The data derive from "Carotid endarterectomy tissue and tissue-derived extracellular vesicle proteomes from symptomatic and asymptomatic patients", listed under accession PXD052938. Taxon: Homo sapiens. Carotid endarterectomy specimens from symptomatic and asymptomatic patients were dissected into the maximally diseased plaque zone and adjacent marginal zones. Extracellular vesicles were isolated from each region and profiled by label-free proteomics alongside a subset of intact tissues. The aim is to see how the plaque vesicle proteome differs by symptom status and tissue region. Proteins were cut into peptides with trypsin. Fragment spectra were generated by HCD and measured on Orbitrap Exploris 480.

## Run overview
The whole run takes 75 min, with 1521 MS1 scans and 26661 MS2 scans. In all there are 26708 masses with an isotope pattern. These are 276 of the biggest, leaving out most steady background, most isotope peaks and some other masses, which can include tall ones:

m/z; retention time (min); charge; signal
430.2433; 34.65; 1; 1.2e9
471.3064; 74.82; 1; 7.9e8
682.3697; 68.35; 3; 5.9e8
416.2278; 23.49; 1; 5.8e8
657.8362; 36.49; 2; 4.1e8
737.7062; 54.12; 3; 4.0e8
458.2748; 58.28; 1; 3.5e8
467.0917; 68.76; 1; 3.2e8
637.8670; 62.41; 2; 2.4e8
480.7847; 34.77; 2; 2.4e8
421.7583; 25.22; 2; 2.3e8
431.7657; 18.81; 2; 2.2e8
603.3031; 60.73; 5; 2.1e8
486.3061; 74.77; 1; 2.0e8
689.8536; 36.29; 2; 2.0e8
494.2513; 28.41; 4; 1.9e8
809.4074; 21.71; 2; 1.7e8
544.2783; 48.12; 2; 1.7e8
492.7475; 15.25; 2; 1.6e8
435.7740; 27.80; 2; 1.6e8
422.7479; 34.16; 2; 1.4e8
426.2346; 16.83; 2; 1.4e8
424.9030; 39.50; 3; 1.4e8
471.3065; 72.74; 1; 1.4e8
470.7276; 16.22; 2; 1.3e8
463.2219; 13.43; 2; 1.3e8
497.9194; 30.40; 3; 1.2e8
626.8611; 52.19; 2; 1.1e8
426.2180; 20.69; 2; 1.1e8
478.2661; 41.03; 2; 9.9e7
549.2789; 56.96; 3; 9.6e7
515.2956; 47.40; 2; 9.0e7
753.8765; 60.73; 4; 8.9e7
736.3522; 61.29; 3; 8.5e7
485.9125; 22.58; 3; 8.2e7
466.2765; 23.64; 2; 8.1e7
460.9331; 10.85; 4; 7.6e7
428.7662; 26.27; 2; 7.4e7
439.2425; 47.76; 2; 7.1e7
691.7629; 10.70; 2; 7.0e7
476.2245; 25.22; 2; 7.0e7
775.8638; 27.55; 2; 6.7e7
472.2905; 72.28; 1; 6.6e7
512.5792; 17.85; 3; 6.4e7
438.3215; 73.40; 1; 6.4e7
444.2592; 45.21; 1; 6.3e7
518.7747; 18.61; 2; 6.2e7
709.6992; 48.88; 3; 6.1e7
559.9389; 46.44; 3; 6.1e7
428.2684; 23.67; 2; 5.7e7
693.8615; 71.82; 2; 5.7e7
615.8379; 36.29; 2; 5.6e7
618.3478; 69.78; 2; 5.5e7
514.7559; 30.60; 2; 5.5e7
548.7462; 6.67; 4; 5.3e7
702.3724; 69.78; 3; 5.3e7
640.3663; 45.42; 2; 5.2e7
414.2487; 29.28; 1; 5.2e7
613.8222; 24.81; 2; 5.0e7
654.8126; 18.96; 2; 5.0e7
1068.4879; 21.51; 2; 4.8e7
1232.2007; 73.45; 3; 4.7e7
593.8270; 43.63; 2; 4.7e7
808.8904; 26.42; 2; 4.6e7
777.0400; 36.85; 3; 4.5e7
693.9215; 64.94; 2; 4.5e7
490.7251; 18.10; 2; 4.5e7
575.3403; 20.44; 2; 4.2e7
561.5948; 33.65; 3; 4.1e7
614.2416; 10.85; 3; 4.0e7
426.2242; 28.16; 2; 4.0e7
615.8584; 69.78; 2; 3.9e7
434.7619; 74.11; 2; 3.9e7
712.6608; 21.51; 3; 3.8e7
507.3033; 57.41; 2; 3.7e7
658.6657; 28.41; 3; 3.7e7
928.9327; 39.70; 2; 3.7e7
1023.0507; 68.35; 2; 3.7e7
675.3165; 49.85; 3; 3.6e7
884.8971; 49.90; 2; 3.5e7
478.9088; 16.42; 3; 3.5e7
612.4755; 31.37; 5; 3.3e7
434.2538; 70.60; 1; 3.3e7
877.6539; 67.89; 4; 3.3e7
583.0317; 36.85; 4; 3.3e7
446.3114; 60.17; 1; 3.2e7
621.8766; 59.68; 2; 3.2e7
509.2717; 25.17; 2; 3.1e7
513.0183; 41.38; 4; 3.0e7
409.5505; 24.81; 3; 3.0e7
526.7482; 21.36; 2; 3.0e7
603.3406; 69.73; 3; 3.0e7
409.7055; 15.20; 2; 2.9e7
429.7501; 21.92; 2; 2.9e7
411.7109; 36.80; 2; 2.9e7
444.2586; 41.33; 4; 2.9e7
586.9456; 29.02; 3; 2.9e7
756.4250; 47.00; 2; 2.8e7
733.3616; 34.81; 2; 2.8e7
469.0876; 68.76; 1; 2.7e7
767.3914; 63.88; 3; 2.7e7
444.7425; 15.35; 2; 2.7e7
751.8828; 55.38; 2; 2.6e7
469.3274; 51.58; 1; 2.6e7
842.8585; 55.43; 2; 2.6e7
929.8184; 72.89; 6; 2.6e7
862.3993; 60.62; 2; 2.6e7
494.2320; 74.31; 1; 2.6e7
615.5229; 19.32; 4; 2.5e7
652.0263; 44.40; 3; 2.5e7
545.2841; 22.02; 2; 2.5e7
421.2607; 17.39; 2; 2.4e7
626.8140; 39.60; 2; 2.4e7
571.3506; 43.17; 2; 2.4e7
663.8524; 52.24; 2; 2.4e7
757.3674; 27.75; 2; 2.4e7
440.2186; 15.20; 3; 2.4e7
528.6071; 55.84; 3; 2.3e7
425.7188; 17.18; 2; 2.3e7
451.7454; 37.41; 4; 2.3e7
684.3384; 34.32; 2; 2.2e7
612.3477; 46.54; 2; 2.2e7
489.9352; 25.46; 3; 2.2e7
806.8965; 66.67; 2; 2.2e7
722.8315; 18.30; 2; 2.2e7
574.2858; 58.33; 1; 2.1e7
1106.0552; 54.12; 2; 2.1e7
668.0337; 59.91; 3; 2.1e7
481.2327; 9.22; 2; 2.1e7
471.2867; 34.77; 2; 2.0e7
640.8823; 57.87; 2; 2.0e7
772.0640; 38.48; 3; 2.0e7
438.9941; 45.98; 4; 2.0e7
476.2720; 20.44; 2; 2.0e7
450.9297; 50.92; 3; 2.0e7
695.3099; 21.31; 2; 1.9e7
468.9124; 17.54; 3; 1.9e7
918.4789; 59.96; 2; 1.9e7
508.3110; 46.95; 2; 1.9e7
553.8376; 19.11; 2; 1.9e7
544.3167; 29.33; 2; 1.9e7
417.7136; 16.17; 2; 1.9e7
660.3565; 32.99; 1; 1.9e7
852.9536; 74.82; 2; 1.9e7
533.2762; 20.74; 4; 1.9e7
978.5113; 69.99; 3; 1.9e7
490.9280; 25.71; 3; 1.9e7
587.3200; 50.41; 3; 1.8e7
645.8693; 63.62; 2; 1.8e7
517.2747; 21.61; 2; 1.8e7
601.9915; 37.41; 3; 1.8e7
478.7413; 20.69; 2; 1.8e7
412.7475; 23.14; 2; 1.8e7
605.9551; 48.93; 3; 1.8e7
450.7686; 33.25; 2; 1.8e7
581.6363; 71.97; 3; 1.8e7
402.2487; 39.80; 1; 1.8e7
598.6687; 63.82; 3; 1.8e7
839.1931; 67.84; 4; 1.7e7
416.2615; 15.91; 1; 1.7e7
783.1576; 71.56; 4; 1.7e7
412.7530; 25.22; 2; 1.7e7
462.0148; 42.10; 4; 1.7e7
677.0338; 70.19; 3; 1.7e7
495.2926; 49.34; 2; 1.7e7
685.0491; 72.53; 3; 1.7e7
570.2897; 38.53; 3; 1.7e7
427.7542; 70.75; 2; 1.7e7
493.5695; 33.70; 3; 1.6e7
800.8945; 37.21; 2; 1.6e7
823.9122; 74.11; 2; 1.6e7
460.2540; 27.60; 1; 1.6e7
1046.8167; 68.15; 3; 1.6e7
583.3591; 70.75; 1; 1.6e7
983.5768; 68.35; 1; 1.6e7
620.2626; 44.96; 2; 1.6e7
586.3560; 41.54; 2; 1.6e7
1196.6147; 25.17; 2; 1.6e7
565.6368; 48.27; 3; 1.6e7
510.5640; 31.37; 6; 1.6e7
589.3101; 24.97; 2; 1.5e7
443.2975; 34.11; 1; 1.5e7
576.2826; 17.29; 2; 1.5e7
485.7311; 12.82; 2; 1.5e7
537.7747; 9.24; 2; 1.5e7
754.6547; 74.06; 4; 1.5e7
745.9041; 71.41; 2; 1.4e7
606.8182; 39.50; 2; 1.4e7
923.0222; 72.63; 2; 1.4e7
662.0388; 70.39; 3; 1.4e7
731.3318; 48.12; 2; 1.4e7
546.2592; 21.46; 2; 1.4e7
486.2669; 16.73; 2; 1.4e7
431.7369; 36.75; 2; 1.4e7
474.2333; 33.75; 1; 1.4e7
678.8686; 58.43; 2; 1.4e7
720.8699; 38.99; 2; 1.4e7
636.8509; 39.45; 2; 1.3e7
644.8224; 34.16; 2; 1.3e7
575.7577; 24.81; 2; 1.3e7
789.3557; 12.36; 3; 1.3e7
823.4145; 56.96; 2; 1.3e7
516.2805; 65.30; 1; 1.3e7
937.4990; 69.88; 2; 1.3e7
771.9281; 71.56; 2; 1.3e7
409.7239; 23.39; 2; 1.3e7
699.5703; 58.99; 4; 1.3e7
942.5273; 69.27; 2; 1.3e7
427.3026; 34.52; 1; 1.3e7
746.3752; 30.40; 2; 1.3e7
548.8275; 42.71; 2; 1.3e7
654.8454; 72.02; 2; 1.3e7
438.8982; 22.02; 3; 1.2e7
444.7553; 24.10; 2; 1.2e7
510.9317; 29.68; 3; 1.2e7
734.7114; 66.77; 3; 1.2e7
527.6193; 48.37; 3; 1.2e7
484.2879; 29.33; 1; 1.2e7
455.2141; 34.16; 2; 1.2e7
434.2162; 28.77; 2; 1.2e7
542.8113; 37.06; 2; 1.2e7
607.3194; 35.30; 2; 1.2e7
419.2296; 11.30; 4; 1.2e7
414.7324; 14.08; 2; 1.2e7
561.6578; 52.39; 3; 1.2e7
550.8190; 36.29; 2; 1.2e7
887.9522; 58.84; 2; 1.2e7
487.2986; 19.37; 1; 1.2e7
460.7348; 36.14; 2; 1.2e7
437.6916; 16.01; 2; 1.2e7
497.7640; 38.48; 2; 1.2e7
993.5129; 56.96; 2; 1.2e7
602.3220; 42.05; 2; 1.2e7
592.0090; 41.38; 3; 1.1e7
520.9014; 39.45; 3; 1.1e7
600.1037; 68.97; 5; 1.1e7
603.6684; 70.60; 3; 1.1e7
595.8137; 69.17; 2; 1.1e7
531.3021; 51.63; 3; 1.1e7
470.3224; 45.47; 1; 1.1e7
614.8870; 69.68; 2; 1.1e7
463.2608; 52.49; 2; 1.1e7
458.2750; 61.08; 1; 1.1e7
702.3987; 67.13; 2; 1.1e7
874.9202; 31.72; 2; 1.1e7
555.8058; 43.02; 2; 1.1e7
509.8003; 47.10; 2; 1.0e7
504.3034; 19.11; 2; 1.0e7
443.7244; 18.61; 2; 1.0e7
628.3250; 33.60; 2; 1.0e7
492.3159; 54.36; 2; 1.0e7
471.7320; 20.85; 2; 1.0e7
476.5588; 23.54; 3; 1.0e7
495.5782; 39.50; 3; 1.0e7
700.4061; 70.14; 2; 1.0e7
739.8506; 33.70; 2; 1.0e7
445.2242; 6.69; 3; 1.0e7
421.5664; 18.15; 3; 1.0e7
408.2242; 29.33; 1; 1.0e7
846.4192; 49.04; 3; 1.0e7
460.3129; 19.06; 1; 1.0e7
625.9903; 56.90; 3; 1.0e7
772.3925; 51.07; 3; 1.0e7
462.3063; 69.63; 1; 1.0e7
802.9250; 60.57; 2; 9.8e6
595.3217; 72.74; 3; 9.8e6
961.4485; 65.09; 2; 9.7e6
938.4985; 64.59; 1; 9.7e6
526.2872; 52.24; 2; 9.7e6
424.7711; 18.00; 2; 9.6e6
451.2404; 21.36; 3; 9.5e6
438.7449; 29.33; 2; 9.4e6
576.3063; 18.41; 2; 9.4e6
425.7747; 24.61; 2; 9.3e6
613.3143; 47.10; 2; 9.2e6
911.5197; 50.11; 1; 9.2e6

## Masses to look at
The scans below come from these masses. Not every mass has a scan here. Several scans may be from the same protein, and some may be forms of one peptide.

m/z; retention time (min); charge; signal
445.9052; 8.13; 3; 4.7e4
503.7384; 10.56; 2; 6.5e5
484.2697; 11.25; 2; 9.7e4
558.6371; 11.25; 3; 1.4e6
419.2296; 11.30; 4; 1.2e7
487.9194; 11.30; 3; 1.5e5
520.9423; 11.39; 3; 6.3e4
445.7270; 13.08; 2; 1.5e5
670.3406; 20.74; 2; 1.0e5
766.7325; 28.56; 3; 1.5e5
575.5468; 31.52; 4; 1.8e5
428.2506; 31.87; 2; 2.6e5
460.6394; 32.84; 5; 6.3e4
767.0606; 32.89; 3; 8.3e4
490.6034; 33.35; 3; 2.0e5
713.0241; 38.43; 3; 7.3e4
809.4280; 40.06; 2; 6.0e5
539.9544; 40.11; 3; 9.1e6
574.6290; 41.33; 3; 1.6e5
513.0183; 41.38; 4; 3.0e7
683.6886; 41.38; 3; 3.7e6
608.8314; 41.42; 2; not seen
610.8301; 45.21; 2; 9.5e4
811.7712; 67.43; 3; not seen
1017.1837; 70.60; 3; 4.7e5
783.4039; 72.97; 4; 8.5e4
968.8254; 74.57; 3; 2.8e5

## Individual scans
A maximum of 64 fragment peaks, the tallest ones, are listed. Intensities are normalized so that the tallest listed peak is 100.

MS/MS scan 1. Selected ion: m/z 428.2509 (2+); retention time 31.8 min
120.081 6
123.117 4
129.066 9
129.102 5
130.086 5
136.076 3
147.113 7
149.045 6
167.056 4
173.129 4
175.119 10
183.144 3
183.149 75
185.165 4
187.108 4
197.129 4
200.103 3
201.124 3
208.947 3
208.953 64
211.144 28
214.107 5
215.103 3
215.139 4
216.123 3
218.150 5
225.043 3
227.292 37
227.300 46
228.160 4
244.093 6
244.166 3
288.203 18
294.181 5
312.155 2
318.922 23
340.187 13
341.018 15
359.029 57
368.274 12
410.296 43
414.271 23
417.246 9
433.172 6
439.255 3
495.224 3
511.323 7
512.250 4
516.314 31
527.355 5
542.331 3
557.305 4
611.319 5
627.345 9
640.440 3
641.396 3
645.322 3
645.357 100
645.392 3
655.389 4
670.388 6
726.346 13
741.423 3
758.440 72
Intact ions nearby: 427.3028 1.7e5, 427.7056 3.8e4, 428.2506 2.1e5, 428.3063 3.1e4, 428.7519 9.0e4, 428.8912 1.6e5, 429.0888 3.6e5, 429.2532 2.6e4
Fragment annotation:
* 175.119 = y1
* 183.149 = a2
* 211.144 = b2
* 288.203 = y2
* 340.187 = b3
* 417.246 = y3
* 439.255 = b4
* 516.314 = y4
* 627.345 = y5-H2O
* 645.357 = y5
* 758.440 = y6
Rank 1: PLEVELR
Reliability: near certain, 98%

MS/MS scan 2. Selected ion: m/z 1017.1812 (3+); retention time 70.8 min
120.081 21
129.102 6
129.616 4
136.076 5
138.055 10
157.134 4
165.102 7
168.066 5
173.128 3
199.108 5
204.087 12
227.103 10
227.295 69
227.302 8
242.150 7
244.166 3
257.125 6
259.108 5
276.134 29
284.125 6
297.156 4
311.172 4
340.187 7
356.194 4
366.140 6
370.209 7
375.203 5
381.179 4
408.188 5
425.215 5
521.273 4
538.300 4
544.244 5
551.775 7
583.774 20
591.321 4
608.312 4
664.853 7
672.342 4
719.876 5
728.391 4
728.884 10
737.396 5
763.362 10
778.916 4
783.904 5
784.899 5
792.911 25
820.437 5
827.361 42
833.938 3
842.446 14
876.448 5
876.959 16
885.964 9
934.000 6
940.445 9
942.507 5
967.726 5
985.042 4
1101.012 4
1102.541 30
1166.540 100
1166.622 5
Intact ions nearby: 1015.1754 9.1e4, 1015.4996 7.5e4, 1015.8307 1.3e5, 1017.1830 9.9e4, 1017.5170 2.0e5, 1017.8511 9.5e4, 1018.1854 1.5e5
Fragment annotation:
* 120.081 = imm. F
* 129.102 = y1-H2O
* 136.076 = imm. Y
* 199.108 = int. PE-CO
* 227.103 = int. PE
* 242.150 = int. LQ
* 257.125 = int. QQ
* 259.108 = b2-NH3
* 276.134 = b2
* 284.125 = int. PGE
* 340.187 = int. LPE
* 356.194 = int. QQV
* 370.209 = int. LQQ
* 375.203 = b3
* 381.179 = y3
* 544.244 = y4
* 551.775 = b9++
* 583.774 = y10++
* 608.312 = b10++
* 664.853 = b11++
* 719.876 = b12-H2O++
* 728.884 = b12++
* 763.362 = y7-CH4SO
* 783.904 = b13-H2O++
* 792.911 = b13++
* 827.361 = y7
* 833.938 = b14-NH3++
* 842.446 = b14++
* 876.448 = y8-CH4SO
* 876.959 = b15-H2O++
* 885.964 = b15++
* 934.000 = b16-NH3++
* 940.445 = y8
* 942.507 = b16++
* 1102.541 = b9
* 1166.540 = y10
* 1166.622 = y20++
Rank 1: FQVDNNN(deam)RLLLQQVSLPELPGEYSM(ox)K
Reliability: likely, 70%
Alternative assignments: FQVDN(deam)NNRLLLQQVSLPELPGEYSM(ox)K (long shot, 15%); FQVDNN(deam)NRLLLQQVSLPELPGEYSM(ox)K (long shot, 10%)

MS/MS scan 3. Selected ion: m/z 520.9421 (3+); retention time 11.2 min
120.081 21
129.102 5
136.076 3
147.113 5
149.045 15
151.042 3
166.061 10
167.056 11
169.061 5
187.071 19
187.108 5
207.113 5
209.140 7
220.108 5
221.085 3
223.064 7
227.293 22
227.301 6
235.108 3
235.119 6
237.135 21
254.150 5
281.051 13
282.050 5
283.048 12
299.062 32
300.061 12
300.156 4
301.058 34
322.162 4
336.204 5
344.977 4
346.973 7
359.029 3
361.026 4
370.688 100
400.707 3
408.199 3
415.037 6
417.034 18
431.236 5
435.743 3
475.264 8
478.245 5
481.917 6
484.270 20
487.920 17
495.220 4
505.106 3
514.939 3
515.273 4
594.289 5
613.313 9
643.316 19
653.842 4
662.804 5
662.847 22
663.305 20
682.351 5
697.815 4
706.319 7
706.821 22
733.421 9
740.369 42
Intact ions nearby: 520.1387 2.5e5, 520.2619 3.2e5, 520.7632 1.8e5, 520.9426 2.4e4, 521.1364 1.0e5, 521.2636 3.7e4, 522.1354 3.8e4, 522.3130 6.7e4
Fragment annotation:
* 129.102 = y1-H2O
* 147.113 = y1
* 209.140 = a2
* 237.135 = b2
* 336.204 = b3
* 435.743 = y7++
* 475.264 = y8-H2O++
* 484.270 = y8++
* 487.920 = y12+++
* 514.939 = precursor-H2O+++
* 515.273 = precursor-NH3+++
* 594.289 = b5
* 613.313 = y10++
* 653.842 = y11-H2O++
* 662.847 = y11++
* 733.421 = y6
Rank 1: VHVEEPHTETVRK
Reliability: near certain, 99%

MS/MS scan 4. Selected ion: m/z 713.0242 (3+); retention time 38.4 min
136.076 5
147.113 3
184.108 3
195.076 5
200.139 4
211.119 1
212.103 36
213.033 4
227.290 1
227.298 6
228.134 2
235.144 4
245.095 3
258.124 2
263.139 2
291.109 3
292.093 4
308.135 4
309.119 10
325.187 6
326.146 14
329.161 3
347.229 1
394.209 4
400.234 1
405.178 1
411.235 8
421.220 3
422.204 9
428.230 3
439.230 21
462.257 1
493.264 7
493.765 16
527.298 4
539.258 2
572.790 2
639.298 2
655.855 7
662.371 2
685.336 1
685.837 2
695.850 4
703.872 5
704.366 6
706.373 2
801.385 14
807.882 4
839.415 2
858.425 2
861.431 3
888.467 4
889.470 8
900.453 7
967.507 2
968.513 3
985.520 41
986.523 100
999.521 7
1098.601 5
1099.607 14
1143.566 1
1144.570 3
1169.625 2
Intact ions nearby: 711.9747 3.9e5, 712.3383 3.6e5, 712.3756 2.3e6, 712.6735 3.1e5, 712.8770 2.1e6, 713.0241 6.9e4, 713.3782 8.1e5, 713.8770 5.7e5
Fragment annotation:
* 136.076 = imm. Y
* 147.113 = y1
* 861.431 = y8
Rank 1: HNVYINGITYTPVSSTNEK
Reliability: toss-up, 60%
Alternative assignments: anything else (toss-up, 40%)
Another precursor seems to contribute: NPNLPPETVDSLK (2+), giving b2 212.103, b3 326.146, y3 347.229, b4 439.230, y4 462.257, y6 662.371, y8 888.467, y9 985.520, y10 1098.601

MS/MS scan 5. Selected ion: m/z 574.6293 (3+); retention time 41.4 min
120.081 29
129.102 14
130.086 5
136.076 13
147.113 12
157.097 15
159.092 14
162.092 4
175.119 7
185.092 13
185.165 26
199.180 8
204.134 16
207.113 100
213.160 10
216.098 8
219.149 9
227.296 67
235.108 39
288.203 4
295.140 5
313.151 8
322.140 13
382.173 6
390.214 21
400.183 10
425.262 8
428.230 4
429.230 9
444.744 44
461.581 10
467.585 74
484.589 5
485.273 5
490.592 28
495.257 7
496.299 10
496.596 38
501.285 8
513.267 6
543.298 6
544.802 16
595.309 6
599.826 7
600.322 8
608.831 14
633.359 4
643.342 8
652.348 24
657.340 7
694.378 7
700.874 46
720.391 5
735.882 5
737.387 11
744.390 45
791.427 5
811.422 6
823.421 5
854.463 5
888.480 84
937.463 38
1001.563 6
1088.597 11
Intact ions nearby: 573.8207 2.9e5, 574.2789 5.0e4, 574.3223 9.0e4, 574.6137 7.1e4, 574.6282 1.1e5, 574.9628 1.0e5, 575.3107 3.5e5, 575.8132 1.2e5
Fragment annotation:
* 120.081 = imm. F
* 157.097 = int. SP-CO
* 175.119 = y1
* 185.092 = int. SP
* 207.113 = a2
* 216.098 = int. SQ
* 235.108 = b2
* 288.203 = y2
* 295.140 = int. PSQ-H2O
* 313.151 = int. PSQ
* 322.140 = b3
* 400.183 = int. SPSQ
* 425.262 = y3
* 444.744 = y8++
* 467.585 = y13+++
* 496.299 = y4
* 496.596 = y14+++
* 501.285 = y9++
* 513.267 = int. PSQSL
* 544.802 = y10++
* 599.826 = y11-H2O++
* 600.322 = y11-NH3++
* 608.831 = y11++
* 633.359 = y5
* 643.342 = y12-H2O++
* 652.348 = y12++
* 700.874 = y13++
* 720.391 = y6
* 735.882 = y14-NH3++
* 744.390 = y14++
* 791.427 = y7
* 888.480 = y8
* 1001.563 = y9
* 1088.597 = y10
Rank 1: SFSPSQSLPASHAHLR
Reliability: near certain, 99%

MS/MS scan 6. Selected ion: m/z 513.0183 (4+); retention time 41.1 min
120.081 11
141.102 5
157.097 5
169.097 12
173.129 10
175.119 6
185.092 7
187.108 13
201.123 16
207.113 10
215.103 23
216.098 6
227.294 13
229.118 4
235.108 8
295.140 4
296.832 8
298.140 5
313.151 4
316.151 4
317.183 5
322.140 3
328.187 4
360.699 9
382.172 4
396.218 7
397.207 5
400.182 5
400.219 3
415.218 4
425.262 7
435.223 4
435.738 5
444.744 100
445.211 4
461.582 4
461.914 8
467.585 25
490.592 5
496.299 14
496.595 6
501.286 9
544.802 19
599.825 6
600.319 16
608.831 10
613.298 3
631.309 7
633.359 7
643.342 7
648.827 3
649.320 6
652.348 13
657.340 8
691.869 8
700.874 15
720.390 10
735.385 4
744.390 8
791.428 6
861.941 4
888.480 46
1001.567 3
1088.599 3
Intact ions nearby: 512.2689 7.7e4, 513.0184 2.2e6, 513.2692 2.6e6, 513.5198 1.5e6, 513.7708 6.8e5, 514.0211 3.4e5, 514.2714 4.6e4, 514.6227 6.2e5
Against scan 5, this peptide measures about 327.18 Da heavier. Recurring here: scan 5's y10, y10++, y11++, y12++, y13++, y13+++, y14++ and y14+++. Shifted by that mass: scan 5's b3 to 649.320 (b6 here).
Fragment annotation:
* 120.081 = imm. F
* 141.102 = int. PA-CO
* 157.097 = int. SP-CO
* 169.097 = int. PA
* 173.129 = int. LS-CO
* 175.119 = y1
* 185.092 = int. SP
* 187.108 = a2
* 201.123 = int. LS
* 207.113 = int. SF-CO
* 215.103 = b2
* 216.098 = int. SQ
* 229.118 = int. DL
* 235.108 = int. SF
* 295.140 = int. PSQ-H2O
* 296.832 = y8+++
* 298.140 = int. DLS-H2O
* 313.151 = int. PSQ
* 316.151 = int. DLS
* 317.183 = y5++
* 322.140 = int. SFS
* 328.187 = b3
* 360.699 = y6++
* 396.218 = y7++
* 397.207 = b4-H2O
* 400.182 = int. SPSQ
* 415.218 = b4
* 425.262 = y3
* 435.223 = int. LSFS
* 435.738 = y8-H2O++
* 444.744 = y8++
* 467.585 = y13+++
* 496.299 = y4
* 496.595 = y14+++
* 501.286 = y9++
* 544.802 = y10++
* 599.825 = y11-H2O++
* 600.319 = y11-NH3++
* 608.831 = y11++
* 631.309 = b6-H2O
* 633.359 = y5
* 643.342 = y12-H2O++
* 649.320 = b6
* 652.348 = y12++
* 691.869 = y13-H2O++
* 700.874 = y13++
* 720.390 = y6
* 735.385 = y14-H2O++
* 744.390 = y14++
* 791.428 = y7
* 888.480 = y8
* 1001.567 = y9
* 1088.599 = y10
Rank 1: VDLSFSPSQSLPASHAHLR
Reliability: near certain, 99%

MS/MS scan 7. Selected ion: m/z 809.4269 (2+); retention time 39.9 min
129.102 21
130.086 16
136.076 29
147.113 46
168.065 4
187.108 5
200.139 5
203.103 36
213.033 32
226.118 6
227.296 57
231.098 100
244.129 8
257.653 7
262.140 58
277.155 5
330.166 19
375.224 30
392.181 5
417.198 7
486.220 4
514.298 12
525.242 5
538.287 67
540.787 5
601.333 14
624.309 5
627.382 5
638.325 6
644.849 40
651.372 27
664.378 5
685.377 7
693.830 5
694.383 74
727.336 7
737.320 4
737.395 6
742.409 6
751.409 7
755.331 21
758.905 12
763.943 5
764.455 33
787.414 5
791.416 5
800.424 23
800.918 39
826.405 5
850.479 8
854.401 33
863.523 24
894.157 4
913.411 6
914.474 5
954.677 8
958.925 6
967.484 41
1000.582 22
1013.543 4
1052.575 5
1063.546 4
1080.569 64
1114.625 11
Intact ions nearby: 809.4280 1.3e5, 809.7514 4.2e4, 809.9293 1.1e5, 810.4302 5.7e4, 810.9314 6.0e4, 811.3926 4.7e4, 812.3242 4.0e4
Fragment annotation:
* 129.102 = y1-H2O
* 130.086 = y1-NH3
* 136.076 = imm. Y
* 147.113 = y1
* 187.108 = int. VS
* 203.103 = a2
* 231.098 = b2
* 244.129 = y2-H2O
* 262.140 = y2
* 277.155 = int. IY
* 330.166 = b3
* 375.224 = y3
* 392.181 = int. YLD
* 417.198 = b4
* 486.220 = b5-H2O
* 538.287 = y4
* 540.787 = b10++
* 601.333 = y10++
* 644.849 = y11++
* 651.372 = y5
* 685.377 = y12-H2O++
* 694.383 = y12++
* 727.336 = a7
* 737.320 = b7-H2O
* 755.331 = b7
* 758.905 = y13++
* 764.455 = y6
* 800.424 = precursor-H2O++
* 800.918 = precursor-NH3++
* 826.405 = a8
* 854.401 = b8
* 863.523 = y7
* 967.484 = b9
* 1000.582 = y8
* 1052.575 = a10
* 1063.546 = b10-NH3
* 1080.569 = b10
* 1114.625 = y9
Rank 1: TEVSSNHVLIYLDK
Reliability: near certain, 99%

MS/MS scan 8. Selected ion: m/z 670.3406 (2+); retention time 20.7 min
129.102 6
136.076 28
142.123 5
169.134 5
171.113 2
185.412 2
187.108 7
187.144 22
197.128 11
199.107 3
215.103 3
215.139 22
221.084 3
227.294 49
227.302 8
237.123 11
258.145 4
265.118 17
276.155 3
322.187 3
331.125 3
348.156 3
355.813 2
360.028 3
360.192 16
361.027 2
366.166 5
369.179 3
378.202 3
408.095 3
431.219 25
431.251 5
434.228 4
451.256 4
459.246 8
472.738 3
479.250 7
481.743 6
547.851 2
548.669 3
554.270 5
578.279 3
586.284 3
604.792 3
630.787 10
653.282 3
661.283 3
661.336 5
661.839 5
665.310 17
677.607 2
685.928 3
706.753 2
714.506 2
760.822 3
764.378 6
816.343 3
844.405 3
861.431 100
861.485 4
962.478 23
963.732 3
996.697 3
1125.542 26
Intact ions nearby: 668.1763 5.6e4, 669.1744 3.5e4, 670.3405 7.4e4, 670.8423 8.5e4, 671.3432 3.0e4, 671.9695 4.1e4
Fragment annotation:
* 129.102 = y1-H2O
* 136.076 = imm. Y
* 171.113 = int. TP-CO
* 187.108 = int. VS
* 187.144 = a2
* 197.128 = b2-H2O
* 199.107 = int. TP
* 215.139 = b2
* 237.123 = int. TY-CO
* 258.145 = y2-H2O
* 265.118 = int. TY
* 276.155 = y2
* 348.156 = int. TYT-H2O
* 360.192 = b3-H2O
* 366.166 = int. TYT
* 378.202 = b3
* 431.219 = y8++
* 451.256 = a4
* 472.738 = y9-H2O++
* 479.250 = b4
* 481.743 = y9++
* 554.270 = y10-H2O++
* 578.279 = y5
* 586.284 = int. PVSSTN
* 604.792 = y11-H2O++
* 661.336 = precursor-H2O++
* 661.839 = precursor-H2O++ 13C
* 665.310 = y6
* 764.378 = y7
* 844.405 = y8-NH3
* 861.431 = y8
* 962.478 = y9
* 1125.542 = y10
Rank 1: ITYTPVSSTNEK
Reliability: near certain, 99%

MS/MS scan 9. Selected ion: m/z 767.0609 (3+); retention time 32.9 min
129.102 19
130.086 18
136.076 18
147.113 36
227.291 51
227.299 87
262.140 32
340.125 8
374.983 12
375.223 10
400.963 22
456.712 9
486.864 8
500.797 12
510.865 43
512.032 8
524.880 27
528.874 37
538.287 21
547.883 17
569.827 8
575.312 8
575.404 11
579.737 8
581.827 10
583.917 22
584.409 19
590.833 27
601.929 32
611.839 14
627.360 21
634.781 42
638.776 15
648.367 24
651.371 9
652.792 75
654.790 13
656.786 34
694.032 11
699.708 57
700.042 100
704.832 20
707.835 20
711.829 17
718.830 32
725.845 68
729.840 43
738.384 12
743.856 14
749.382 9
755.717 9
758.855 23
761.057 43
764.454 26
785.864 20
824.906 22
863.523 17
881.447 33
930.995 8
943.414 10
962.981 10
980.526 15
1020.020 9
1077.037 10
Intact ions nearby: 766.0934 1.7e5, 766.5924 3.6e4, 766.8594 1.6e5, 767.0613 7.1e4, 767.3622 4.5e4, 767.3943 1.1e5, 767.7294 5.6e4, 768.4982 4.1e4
Relative to scan 7, this peptide measures about 681.32 Da heavier. The peaks in common include scan 7's y1, y2, y3, y4, y5, y6 and y7. Moved by the same mass, divided by the ion's charge: scan 7's b10++ to 881.447 (b16++ here).
Fragment annotation:
* 129.102 = y1-H2O
* 130.086 = y1-NH3
* 136.076 = imm. Y
* 147.113 = y1
* 262.140 = y2
* 340.125 = b3
* 375.223 = y3
* 456.712 = b8++
* 500.797 = y8++
* 538.287 = y4
* 651.371 = y5
* 699.708 = y18+++
* 700.042 = y18+++ 13C
* 718.830 = b13++
* 761.057 = precursor-H2O+++
* 764.454 = y6
* 824.906 = b15++
* 863.523 = y7
* 881.447 = b16++
* 930.995 = y16++
* 962.981 = b17++
* 980.526 = y17++
* 1077.037 = b19++
Rank 1: SN(deam)HVSRTEVSSNHVLIYLDK
Reliability: very likely, 95%

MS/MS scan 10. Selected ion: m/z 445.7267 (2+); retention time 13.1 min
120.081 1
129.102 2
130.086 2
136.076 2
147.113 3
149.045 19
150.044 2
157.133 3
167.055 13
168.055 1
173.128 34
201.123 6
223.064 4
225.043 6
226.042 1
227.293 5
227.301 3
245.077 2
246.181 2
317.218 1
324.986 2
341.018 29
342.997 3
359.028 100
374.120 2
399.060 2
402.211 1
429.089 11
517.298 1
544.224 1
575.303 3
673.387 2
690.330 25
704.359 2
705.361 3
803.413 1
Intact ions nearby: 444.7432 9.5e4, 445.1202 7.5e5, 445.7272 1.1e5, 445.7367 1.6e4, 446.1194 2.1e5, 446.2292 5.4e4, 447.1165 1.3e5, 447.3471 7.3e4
Fragment annotation:
* 129.102 = y1-H2O
* 130.086 = y1-NH3
* 147.113 = y1
* 173.128 = a2
* 201.123 = b2
* 246.181 = y2
* 317.218 = y3
* 374.120 = int. N(deam)EE
* 402.211 = y7++
* 575.303 = y5
* 690.330 = y6
* 803.413 = y7
Rank 1: SLN(deam)EEAVK
Reliability: near certain, 99%

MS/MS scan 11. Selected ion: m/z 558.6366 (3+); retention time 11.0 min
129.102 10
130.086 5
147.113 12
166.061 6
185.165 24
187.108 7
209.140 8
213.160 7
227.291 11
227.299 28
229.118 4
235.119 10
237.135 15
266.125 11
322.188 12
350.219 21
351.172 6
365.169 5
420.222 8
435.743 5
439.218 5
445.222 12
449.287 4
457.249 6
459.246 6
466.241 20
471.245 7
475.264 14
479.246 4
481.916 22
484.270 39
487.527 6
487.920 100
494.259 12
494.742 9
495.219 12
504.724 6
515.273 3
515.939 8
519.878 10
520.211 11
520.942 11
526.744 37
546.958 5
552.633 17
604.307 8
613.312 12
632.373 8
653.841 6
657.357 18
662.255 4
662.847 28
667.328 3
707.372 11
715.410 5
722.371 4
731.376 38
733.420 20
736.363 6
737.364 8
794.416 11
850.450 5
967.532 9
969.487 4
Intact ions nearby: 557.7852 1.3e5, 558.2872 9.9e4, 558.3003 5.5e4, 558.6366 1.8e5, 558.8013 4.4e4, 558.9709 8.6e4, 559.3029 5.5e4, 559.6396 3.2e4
Against scan 3, this peptide measures about 113.08 Da heavier. The peaks in common include that scan's y1, y6, y7++, y8++, y10++, y11++ and y12+++. Moved by the same mass: that scan's b2 to 350.219 (b3 here), b3 to 449.287 (b4 here), b5 to 707.372 (b6 here).
Fragment annotation:
* 129.102 = y1-H2O
* 130.086 = y1-NH3
* 147.113 = y1
* 185.165 = a2
* 213.160 = b2
* 350.219 = b3
* 435.743 = y7++
* 449.287 = b4
* 471.245 = b8++
* 475.264 = y8-H2O++
* 484.270 = y8++
* 487.920 = y12+++
* 495.219 = int. HVEE
* 520.942 = y13+++
* 552.633 = precursor-H2O+++
* 604.307 = y10-H2O++
* 613.312 = y10++
* 632.373 = y5
* 653.841 = y11-H2O++
* 662.847 = y11++
* 707.372 = b6
* 715.410 = y6-H2O
* 722.371 = y12-H2O++
* 731.376 = y12++
* 733.420 = y6
* 967.532 = y8
Rank 1: LVHVEEPHTETVRK
Reliability: near certain, 99%

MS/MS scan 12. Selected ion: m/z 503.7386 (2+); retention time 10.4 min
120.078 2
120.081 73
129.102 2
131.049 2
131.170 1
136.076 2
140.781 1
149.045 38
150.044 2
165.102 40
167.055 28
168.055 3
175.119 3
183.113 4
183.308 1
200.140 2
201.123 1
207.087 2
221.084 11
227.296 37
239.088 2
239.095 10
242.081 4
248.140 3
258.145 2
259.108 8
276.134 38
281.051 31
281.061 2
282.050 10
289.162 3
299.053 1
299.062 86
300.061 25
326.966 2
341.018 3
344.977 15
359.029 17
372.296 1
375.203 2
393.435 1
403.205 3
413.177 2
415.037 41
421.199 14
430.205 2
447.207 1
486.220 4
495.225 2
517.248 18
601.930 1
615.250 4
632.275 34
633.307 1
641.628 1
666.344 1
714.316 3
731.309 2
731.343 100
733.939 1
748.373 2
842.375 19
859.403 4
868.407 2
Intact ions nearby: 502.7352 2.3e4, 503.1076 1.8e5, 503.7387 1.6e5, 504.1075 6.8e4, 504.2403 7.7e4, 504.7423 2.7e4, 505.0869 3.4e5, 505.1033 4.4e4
Fragment annotation:
* 120.081 = imm. F
* 175.119 = y1
* 248.140 = a2
* 259.108 = b2-NH3
* 276.134 = b2
* 289.162 = y2
* 375.203 = b3
* 403.205 = y3
* 421.199 = y7-H2O++
* 430.205 = y7++
* 495.225 = precursor-NH3++
* 517.248 = y4
* 615.250 = y5-NH3
* 632.275 = y5
* 714.316 = y6-NH3
* 731.343 = y6
* 842.375 = y7-NH3
* 859.403 = y7
Rank 1: FQVDNNNR
Reliability: near certain, 99%

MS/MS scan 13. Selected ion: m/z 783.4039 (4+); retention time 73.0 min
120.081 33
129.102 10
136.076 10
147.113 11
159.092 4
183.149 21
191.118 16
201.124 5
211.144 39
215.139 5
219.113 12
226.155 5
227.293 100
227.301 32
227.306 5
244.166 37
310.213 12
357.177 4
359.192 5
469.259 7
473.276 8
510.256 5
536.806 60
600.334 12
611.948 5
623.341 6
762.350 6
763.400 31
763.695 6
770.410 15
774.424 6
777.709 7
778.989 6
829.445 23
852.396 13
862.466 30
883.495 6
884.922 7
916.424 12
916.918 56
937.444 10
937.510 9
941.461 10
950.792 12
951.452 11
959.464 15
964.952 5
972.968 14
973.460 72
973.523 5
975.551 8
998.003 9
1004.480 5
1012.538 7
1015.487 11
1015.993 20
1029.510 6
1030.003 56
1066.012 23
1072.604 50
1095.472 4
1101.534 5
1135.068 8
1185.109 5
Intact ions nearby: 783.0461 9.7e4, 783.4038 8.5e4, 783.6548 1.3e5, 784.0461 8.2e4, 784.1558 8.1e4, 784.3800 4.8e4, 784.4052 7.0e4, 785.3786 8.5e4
Fragment annotation:
* 120.081 = imm. F
* 129.102 = y1-H2O
* 136.076 = imm. Y
* 147.113 = y1
* 183.149 = int. PL-CO
* 211.144 = int. PL
* 226.155 = y2-H2O
* 244.166 = y2
* 310.213 = int. PLV
* 357.177 = int. LNE
* 359.192 = y3
* 473.276 = int. PLVY
* 536.806 = y9++
* 600.334 = y5
* 763.400 = y6
* 852.396 = b14++
* 862.466 = y7
* 916.918 = b15++
* 964.952 = b16-NH3++
* 973.460 = b16++
* 975.551 = y8
* 1030.003 = b17++
* 1072.604 = y9
* 1095.472 = b9
* 1135.068 = b19++
Rank 1: FRVVSM(ox)DEN(deam)FHPLNELIPLVYIQDPK
Reliability: likely, 75%
Alternative assignments: FRVVSM(ox)DENFHPLN(deam)ELIPLVYIQDPK (long shot, 5%); anything else (long shot, 20%)

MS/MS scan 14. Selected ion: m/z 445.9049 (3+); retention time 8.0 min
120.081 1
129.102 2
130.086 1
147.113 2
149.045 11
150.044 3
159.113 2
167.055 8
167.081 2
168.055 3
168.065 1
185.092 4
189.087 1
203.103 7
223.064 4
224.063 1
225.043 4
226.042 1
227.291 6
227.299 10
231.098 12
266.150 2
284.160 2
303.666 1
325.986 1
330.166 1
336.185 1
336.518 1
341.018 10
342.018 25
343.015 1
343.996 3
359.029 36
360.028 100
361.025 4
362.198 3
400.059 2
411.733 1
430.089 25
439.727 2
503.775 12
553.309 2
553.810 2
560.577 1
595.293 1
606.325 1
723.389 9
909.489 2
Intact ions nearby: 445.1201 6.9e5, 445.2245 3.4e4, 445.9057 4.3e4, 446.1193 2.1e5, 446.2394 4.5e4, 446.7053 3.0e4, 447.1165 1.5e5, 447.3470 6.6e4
Fragment annotation:
* 129.102 = y1-H2O
* 130.086 = y1-NH3
* 147.113 = y1
* 203.103 = a2
* 231.098 = b2
* 330.166 = b3
* 336.185 = y9+++
* 362.198 = y6++
* 411.733 = y7++
* 503.775 = y9++
* 553.309 = y10++
* 553.810 = y10++ 13C
* 723.389 = y6
* 909.489 = y8
Rank 1: TEVPSVPEHGRK
Reliability: near certain, 99%

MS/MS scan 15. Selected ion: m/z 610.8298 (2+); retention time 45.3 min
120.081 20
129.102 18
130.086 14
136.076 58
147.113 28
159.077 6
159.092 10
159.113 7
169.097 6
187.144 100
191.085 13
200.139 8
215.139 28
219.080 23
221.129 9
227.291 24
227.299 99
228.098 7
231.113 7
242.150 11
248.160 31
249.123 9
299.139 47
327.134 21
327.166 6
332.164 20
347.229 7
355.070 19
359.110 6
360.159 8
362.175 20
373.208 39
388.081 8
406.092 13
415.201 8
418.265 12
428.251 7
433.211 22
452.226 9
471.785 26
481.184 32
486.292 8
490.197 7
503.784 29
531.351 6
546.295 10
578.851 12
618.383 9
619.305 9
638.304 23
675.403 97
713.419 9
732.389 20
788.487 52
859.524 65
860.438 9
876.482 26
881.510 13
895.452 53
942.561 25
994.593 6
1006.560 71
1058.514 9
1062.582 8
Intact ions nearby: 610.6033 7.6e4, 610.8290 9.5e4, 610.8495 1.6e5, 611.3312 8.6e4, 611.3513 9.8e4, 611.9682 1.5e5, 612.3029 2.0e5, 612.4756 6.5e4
Fragment annotation:
* 129.102 = y1-H2O
* 130.086 = y1-NH3
* 136.076 = imm. Y
* 147.113 = y1
* 159.077 = b2
* 228.098 = b3-H2O
* 327.166 = b4-H2O
* 373.208 = y3
* 486.292 = y4
* 713.419 = y6
* 876.482 = y7
* 1062.582 = y9
Rank 1: ASSVYNLLPEK
Reliability: very likely, 90%

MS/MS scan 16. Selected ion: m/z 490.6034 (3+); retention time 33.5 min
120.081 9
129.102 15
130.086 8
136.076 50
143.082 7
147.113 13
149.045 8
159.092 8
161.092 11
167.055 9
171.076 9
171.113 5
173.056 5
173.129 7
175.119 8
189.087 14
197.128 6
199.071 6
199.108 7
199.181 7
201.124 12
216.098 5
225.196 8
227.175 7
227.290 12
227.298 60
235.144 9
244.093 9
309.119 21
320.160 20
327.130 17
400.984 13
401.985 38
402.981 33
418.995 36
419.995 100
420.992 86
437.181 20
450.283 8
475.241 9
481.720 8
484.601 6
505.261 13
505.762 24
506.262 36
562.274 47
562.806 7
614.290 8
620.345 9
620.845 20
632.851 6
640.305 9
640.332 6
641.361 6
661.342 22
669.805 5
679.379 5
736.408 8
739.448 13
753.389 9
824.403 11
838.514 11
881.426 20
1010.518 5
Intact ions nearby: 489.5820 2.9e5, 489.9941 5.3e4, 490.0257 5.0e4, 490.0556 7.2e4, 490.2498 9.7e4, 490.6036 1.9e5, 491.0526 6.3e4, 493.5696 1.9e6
Fragment annotation:
* 129.102 = y1-H2O
* 130.086 = y1-NH3
* 147.113 = y1
* 161.092 = a2
* 171.076 = b2-H2O
* 189.087 = b2
* 201.124 = y4-NH3++
* 484.601 = precursor-H2O+++
* 632.851 = y12-NH3++
* 641.361 = y12++
* 739.448 = y7
* 838.514 = y8
Rank 1: STQDTVVALHALSK
Reliability: likely, 75%
Alternative assignments: anything else (long shot, 25%)

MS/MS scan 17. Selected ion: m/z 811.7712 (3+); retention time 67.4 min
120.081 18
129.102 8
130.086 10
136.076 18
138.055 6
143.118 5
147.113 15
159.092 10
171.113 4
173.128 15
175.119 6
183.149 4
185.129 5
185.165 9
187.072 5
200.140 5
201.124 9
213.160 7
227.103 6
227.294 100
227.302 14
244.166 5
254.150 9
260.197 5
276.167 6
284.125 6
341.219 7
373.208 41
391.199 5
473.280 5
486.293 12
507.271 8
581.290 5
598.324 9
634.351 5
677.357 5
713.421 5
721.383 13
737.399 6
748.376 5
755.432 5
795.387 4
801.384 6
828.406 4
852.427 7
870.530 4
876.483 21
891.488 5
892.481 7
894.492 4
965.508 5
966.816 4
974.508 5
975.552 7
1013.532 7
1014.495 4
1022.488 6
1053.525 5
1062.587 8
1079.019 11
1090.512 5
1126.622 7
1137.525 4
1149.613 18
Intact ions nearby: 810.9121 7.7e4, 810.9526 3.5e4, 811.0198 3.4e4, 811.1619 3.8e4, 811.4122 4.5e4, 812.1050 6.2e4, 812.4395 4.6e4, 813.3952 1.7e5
Against scan 15, this peptide measures about 1212.65 Da heavier. Shared peaks include scan 15's y1, y3, y4, y6, y7 and y9.
Fragment annotation:
* 129.102 = y1-H2O
* 130.086 = y1-NH3
* 136.076 = imm. Y
* 147.113 = y1
* 185.165 = a2
* 213.160 = b2
* 284.125 = int. PDA
* 341.219 = int. NLL
* 373.208 = y3
* 391.199 = int. YNL
* 473.280 = b4
* 486.293 = y4
* 507.271 = b9++
* 598.324 = b11-H2O++
* 677.357 = b13-H2O++
* 713.421 = y6
* 852.427 = b16-NH3++
* 876.483 = y7
* 965.508 = b18-H2O++
* 974.508 = b18++
* 975.552 = y8
* 1013.532 = b9
* 1062.587 = y9
* 1126.622 = b10
* 1149.613 = y10
Rank 1: VLLM(ox)KPDAELSASSVYNLLPEK
Reliability: very likely, 95%

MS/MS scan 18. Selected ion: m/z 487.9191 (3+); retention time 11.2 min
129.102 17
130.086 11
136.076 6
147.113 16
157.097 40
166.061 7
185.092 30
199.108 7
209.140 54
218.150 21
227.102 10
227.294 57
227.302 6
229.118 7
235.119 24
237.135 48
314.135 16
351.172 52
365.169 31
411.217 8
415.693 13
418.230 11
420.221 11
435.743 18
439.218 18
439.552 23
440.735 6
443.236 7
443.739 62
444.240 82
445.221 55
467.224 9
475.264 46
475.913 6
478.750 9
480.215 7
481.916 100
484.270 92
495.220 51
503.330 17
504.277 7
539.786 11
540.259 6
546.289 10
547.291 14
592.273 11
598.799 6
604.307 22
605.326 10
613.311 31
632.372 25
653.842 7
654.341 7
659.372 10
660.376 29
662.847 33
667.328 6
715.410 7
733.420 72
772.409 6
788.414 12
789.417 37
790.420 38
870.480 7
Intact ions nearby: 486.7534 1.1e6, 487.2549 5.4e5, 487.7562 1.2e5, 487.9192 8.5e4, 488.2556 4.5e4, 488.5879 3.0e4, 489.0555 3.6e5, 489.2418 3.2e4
Against scan 3, the neutral mass is about 99.07 Da lighter. Shared peaks include that scan's y1, y6, y7++, y8++, y10++ and y11++. Shifted by that mass: scan 3's b3 to 237.135 (b2 here), b5 to 495.220 (b4 here).
Fragment annotation:
* 129.102 = y1-H2O
* 130.086 = y1-NH3
* 147.113 = y1
* 199.108 = int. EP-CO
* 209.140 = a2
* 227.102 = int. EP
* 229.118 = int. VE
* 235.119 = int. PH
* 237.135 = b2
* 365.169 = b6++
* 415.693 = b7++
* 435.743 = y7++
* 467.224 = a4
* 475.264 = y8-H2O++
* 480.215 = b8++
* 481.916 = precursor-H2O+++
* 484.270 = y8++
* 495.220 = b4
* 503.330 = y4
* 539.786 = y9-H2O++
* 592.273 = b5
* 604.307 = y10-H2O++
* 613.311 = y10++
* 632.372 = y5
* 653.842 = y11-H2O++
* 654.341 = y11-H2O++ 13C
* 662.847 = y11++
* 715.410 = y6-H2O
* 733.420 = y6
* 870.480 = y7
Rank 1: HVEEPHTETVRK
Reliability: near certain, 99%

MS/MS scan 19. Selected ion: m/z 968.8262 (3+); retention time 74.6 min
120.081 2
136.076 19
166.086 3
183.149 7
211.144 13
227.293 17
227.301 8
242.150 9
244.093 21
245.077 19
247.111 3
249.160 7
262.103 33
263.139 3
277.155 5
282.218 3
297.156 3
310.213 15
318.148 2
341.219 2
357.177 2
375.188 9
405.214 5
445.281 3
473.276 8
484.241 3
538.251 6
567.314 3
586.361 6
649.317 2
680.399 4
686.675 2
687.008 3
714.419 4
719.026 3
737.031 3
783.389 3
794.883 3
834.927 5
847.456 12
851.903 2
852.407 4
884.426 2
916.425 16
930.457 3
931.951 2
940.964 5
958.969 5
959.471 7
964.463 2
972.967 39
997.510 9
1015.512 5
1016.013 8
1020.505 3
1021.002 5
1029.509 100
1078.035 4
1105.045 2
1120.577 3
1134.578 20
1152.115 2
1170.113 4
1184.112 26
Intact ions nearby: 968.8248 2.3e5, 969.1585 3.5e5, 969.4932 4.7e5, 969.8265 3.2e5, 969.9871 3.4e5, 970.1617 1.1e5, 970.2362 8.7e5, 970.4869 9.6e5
Fragment annotation:
* 120.081 = imm. F
* 136.076 = imm. Y
* 183.149 = int. IP-CO
* 211.144 = int. IP
* 242.150 = int. IQ
* 244.093 = y2-H2O
* 245.077 = y2-NH3
* 249.160 = int. YI-CO
* 262.103 = y2
* 263.139 = int. VY
* 277.155 = int. YI
* 310.213 = int. PLV
* 318.148 = int. VSM
* 357.177 = y3-H2O
* 375.188 = y3
* 405.214 = int. YIQ
* 473.276 = int. PLVY
* 538.251 = y4
* 586.361 = int. PLVYI
* 714.419 = int. PLVYIQ
* 794.883 = b13++
* 847.456 = y7
* 851.903 = b14++
* 852.407 = b14++ 13C
* 916.425 = b15++
* 964.463 = b8
* 972.967 = b16++
* 1020.505 = b17-H2O++
* 1021.002 = b17-NH3++
* 1029.509 = b17++
* 1078.035 = b18++
* 1134.578 = b19++
* 1184.112 = b20++
Rank 1: FRVVSMDENFHP(ox)LNELIPLVYIQD
Reliability: toss-up, 45%
Alternative assignments: FRVVSM(ox)DENFHPLNELIPLVYIQD (toss-up, 40%); FRVVSMDENFH(ox)PLNELIPLVYIQD (long shot, 5%)

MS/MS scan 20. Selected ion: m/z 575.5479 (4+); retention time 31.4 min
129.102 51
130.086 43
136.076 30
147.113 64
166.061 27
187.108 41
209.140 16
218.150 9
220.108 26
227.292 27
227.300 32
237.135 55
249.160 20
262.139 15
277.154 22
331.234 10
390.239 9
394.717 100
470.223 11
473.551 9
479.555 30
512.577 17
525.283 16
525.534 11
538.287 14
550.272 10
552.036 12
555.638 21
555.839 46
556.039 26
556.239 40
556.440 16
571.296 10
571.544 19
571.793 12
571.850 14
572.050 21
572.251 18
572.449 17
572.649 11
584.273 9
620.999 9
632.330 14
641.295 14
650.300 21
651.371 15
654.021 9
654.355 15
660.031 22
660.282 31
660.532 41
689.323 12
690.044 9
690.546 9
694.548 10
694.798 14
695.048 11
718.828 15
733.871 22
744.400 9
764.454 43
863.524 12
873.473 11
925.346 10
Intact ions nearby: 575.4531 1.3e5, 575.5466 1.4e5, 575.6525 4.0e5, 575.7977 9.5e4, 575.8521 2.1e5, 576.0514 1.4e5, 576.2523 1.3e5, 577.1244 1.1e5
Fragment annotation:
* 129.102 = y1-H2O
* 130.086 = y1-NH3
* 136.076 = imm. Y
* 147.113 = y1
* 262.139 = y2
* 390.239 = int. LIY
* 479.555 = b13+++
* 512.577 = b14+++
* 538.287 = y4
* 550.272 = b15+++
* 584.273 = b11-H2O++
* 620.999 = y16+++
* 641.295 = b12-H2O++
* 650.300 = b12++
* 651.371 = y5
* 654.021 = y17+++
* 654.355 = y17+++ 13C
* 718.828 = b13++
* 764.454 = y6
* 863.524 = y7
Rank 1: SN(deam)HVSRTEVSSNHVLIYLDK
Reliability: toss-up, 45%
Alternative assignments: SNHVSRTEVSSN(deam)HVLIYLDK (long shot, 35%); anything else (long shot, 20%)

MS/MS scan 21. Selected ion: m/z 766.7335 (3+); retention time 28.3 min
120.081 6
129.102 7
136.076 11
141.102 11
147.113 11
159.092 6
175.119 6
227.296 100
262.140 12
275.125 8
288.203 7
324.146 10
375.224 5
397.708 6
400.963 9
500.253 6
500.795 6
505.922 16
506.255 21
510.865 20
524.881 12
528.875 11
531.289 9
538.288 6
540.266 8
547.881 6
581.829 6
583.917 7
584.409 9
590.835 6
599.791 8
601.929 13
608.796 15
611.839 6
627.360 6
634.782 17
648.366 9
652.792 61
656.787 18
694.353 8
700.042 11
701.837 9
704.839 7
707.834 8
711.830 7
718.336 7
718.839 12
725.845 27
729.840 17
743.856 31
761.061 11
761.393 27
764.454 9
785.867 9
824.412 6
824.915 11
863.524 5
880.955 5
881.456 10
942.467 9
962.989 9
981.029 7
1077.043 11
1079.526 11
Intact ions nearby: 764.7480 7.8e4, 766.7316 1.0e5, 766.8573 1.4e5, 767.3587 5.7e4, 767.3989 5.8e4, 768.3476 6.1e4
Relative to scan 9, this peptide measures about 0.98 Da lighter. The peaks in common include scan 9's y1, y2, y3, y4, y6, y7 and y8++. Moved by the same mass, divided by the ion's charge: that scan's b13++ to 718.336, b15++ to 824.412, b16++ to 880.955.
Fragment annotation:
* 129.102 = y1-H2O
* 136.076 = imm. Y
* 147.113 = y1
* 262.140 = y2
* 375.224 = y3
* 500.795 = y8++
* 538.288 = y4
* 540.266 = b10-H2O++
* 718.336 = b13++
* 718.839 = b13++ 13C
* 761.061 = precursor-NH3+++
* 761.393 = precursor-NH3+++ 13C
* 764.454 = y6
* 824.412 = b15++
* 824.915 = b15++ 13C
* 863.524 = y7
* 880.955 = b16++
* 881.456 = b16++ 13C
* 1079.526 = b10-H2O
Rank 1: SNHVSRTEVSSNHVLIYLDK
Reliability: very likely, 90%

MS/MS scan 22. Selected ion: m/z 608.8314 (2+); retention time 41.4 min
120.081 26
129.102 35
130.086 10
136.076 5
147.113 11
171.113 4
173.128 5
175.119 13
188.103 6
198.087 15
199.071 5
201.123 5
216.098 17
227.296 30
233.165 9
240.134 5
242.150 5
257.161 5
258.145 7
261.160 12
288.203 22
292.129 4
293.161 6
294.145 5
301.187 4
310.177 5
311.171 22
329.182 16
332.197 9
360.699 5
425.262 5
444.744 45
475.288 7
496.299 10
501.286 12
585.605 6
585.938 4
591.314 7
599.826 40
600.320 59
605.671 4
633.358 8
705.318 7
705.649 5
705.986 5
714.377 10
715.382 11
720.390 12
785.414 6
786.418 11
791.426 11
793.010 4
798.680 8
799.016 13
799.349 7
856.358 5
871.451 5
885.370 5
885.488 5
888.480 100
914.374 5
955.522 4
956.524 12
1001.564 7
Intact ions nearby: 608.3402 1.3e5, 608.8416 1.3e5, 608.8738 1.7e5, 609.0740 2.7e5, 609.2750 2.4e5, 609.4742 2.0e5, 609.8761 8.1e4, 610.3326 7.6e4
Compared with scan 5, this peptide measures about 505.22 Da lighter. Recurring here: that scan's y4, y5, y6, y7, y8, y8++, y9 and y9++.
Fragment annotation:
* 173.128 = int. SL-CO
* 175.119 = y1
* 188.103 = a2
* 198.087 = b2-H2O
* 199.071 = b2-NH3
* 201.123 = int. SL
* 216.098 = b2
* 288.203 = y2
* 301.187 = a3
* 311.171 = b3-H2O
* 329.182 = b3
* 360.699 = y6++
* 425.262 = y3
* 444.744 = y8++
* 496.299 = y4
* 501.286 = y9++
* 599.826 = precursor-H2O++
* 600.320 = precursor-NH3++
* 633.358 = y5
* 720.390 = y6
* 791.426 = y7
* 871.451 = y8-NH3
* 888.480 = y8
* 1001.564 = y9
Rank 1: QSLPASHAHLR
Reliability: near certain, 99%

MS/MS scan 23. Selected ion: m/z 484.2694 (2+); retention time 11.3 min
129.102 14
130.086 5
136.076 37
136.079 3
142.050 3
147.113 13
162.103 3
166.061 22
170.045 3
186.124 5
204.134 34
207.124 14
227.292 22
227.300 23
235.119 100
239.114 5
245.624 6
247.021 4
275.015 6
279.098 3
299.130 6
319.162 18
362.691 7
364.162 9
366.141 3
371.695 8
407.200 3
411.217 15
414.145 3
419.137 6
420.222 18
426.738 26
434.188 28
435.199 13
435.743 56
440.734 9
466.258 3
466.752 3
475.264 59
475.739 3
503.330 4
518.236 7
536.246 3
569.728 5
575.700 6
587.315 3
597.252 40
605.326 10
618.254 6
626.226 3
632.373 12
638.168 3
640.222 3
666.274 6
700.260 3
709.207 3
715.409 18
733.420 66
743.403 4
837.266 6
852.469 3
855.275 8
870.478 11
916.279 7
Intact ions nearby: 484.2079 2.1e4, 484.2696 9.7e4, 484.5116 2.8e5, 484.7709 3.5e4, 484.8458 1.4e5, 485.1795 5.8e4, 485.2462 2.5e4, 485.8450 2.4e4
Relative to scan 18, the neutral mass is about 494.21 Da lighter. Shared peaks include scan 18's y1, y4, y5, y6, y7 and y7++.
Fragment annotation:
* 129.102 = y1-H2O
* 130.086 = y1-NH3
* 147.113 = y1
* 207.124 = a2
* 235.119 = b2
* 239.114 = int. HT
* 411.217 = b7++
* 426.738 = y7-H2O++
* 435.743 = y7++
* 475.264 = precursor-H2O++
* 503.330 = y4
* 632.373 = y5
* 715.409 = y6-H2O
* 733.420 = y6
* 852.469 = y7-H2O
* 870.478 = y7
Rank 1: PHTETVRK
Reliability: near certain, 99%

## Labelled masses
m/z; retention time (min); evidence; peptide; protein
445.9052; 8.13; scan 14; TEVPSVPEHGRK; A2M
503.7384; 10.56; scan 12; FQVDNNNR; A2M
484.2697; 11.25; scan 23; PHTETVRK; A2M
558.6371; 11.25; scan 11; LVHVEEPHTETVRK; A2M
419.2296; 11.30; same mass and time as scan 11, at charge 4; LVHVEEPHTETVRK; A2M
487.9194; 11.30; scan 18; HVEEPHTETVRK; A2M
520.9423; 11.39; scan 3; VHVEEPHTETVRK; A2M
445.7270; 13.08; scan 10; SLN(deam)EEAVK; A2M
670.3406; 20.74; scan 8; ITYTPVSSTNEK; A2M
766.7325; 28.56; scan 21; SNHVSRTEVSSNHVLIYLDK; A2M
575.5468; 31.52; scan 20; SN(deam)HVSRTEVSSNHVLIYLDK (only a guess); A2M, if the peptide is right
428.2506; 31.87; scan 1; PLEVELR; TMED10 (or a close relative)
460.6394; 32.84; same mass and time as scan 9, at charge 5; SN(deam)HVSRTEVSSNHVLIYLDK; A2M
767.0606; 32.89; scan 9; SN(deam)HVSRTEVSSNHVLIYLDK; A2M
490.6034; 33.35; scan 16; STQDTVVALHALSK (uncertain); A2M, if the peptide is right
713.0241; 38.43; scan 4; HNVYINGITYTPVSSTNEK (uncertain); A2M, if the peptide is right
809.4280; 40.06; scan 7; TEVSSNHVLIYLDK; A2M
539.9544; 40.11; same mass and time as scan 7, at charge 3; TEVSSNHVLIYLDK; A2M
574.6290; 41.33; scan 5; SFSPSQSLPASHAHLR; A2M
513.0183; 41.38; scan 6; VDLSFSPSQSLPASHAHLR; A2M
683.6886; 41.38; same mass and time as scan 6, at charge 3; VDLSFSPSQSLPASHAHLR; A2M
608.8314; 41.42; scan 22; QSLPASHAHLR; A2M
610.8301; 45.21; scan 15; ASSVYNLLPEK; A2M
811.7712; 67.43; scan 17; VLLM(ox)KPDAELSASSVYNLLPEK; A2M
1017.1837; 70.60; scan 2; FQVDNNN(deam)RLLLQQVSLPELPGEYSM(ox)K (site uncertain); A2M
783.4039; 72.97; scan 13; FRVVSM(ox)DEN(deam)FHPLNELIPLVYIQDPK (uncertain); A2M, if the peptide is right
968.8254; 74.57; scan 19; FRVVSMDENFHP(ox)LNELIPLVYIQD (site uncertain); A2M

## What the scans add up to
- Scans 2, 3, 5, 6, 7, 8, 9, 10, 11, 12, 14, 15, 17, 18, 19, 21, 22 and 23: 17 peptides of Alpha-2-macroglobulin (A2M, P01023). These scans cover residues 146-169, 568-586, 604-625, 653-664, 720-733, 885-896, 1169-1176, 1290-1315 and 1402-1421 of its 1474 residues. Scans 4, 13, 16 and 20 may belong here too.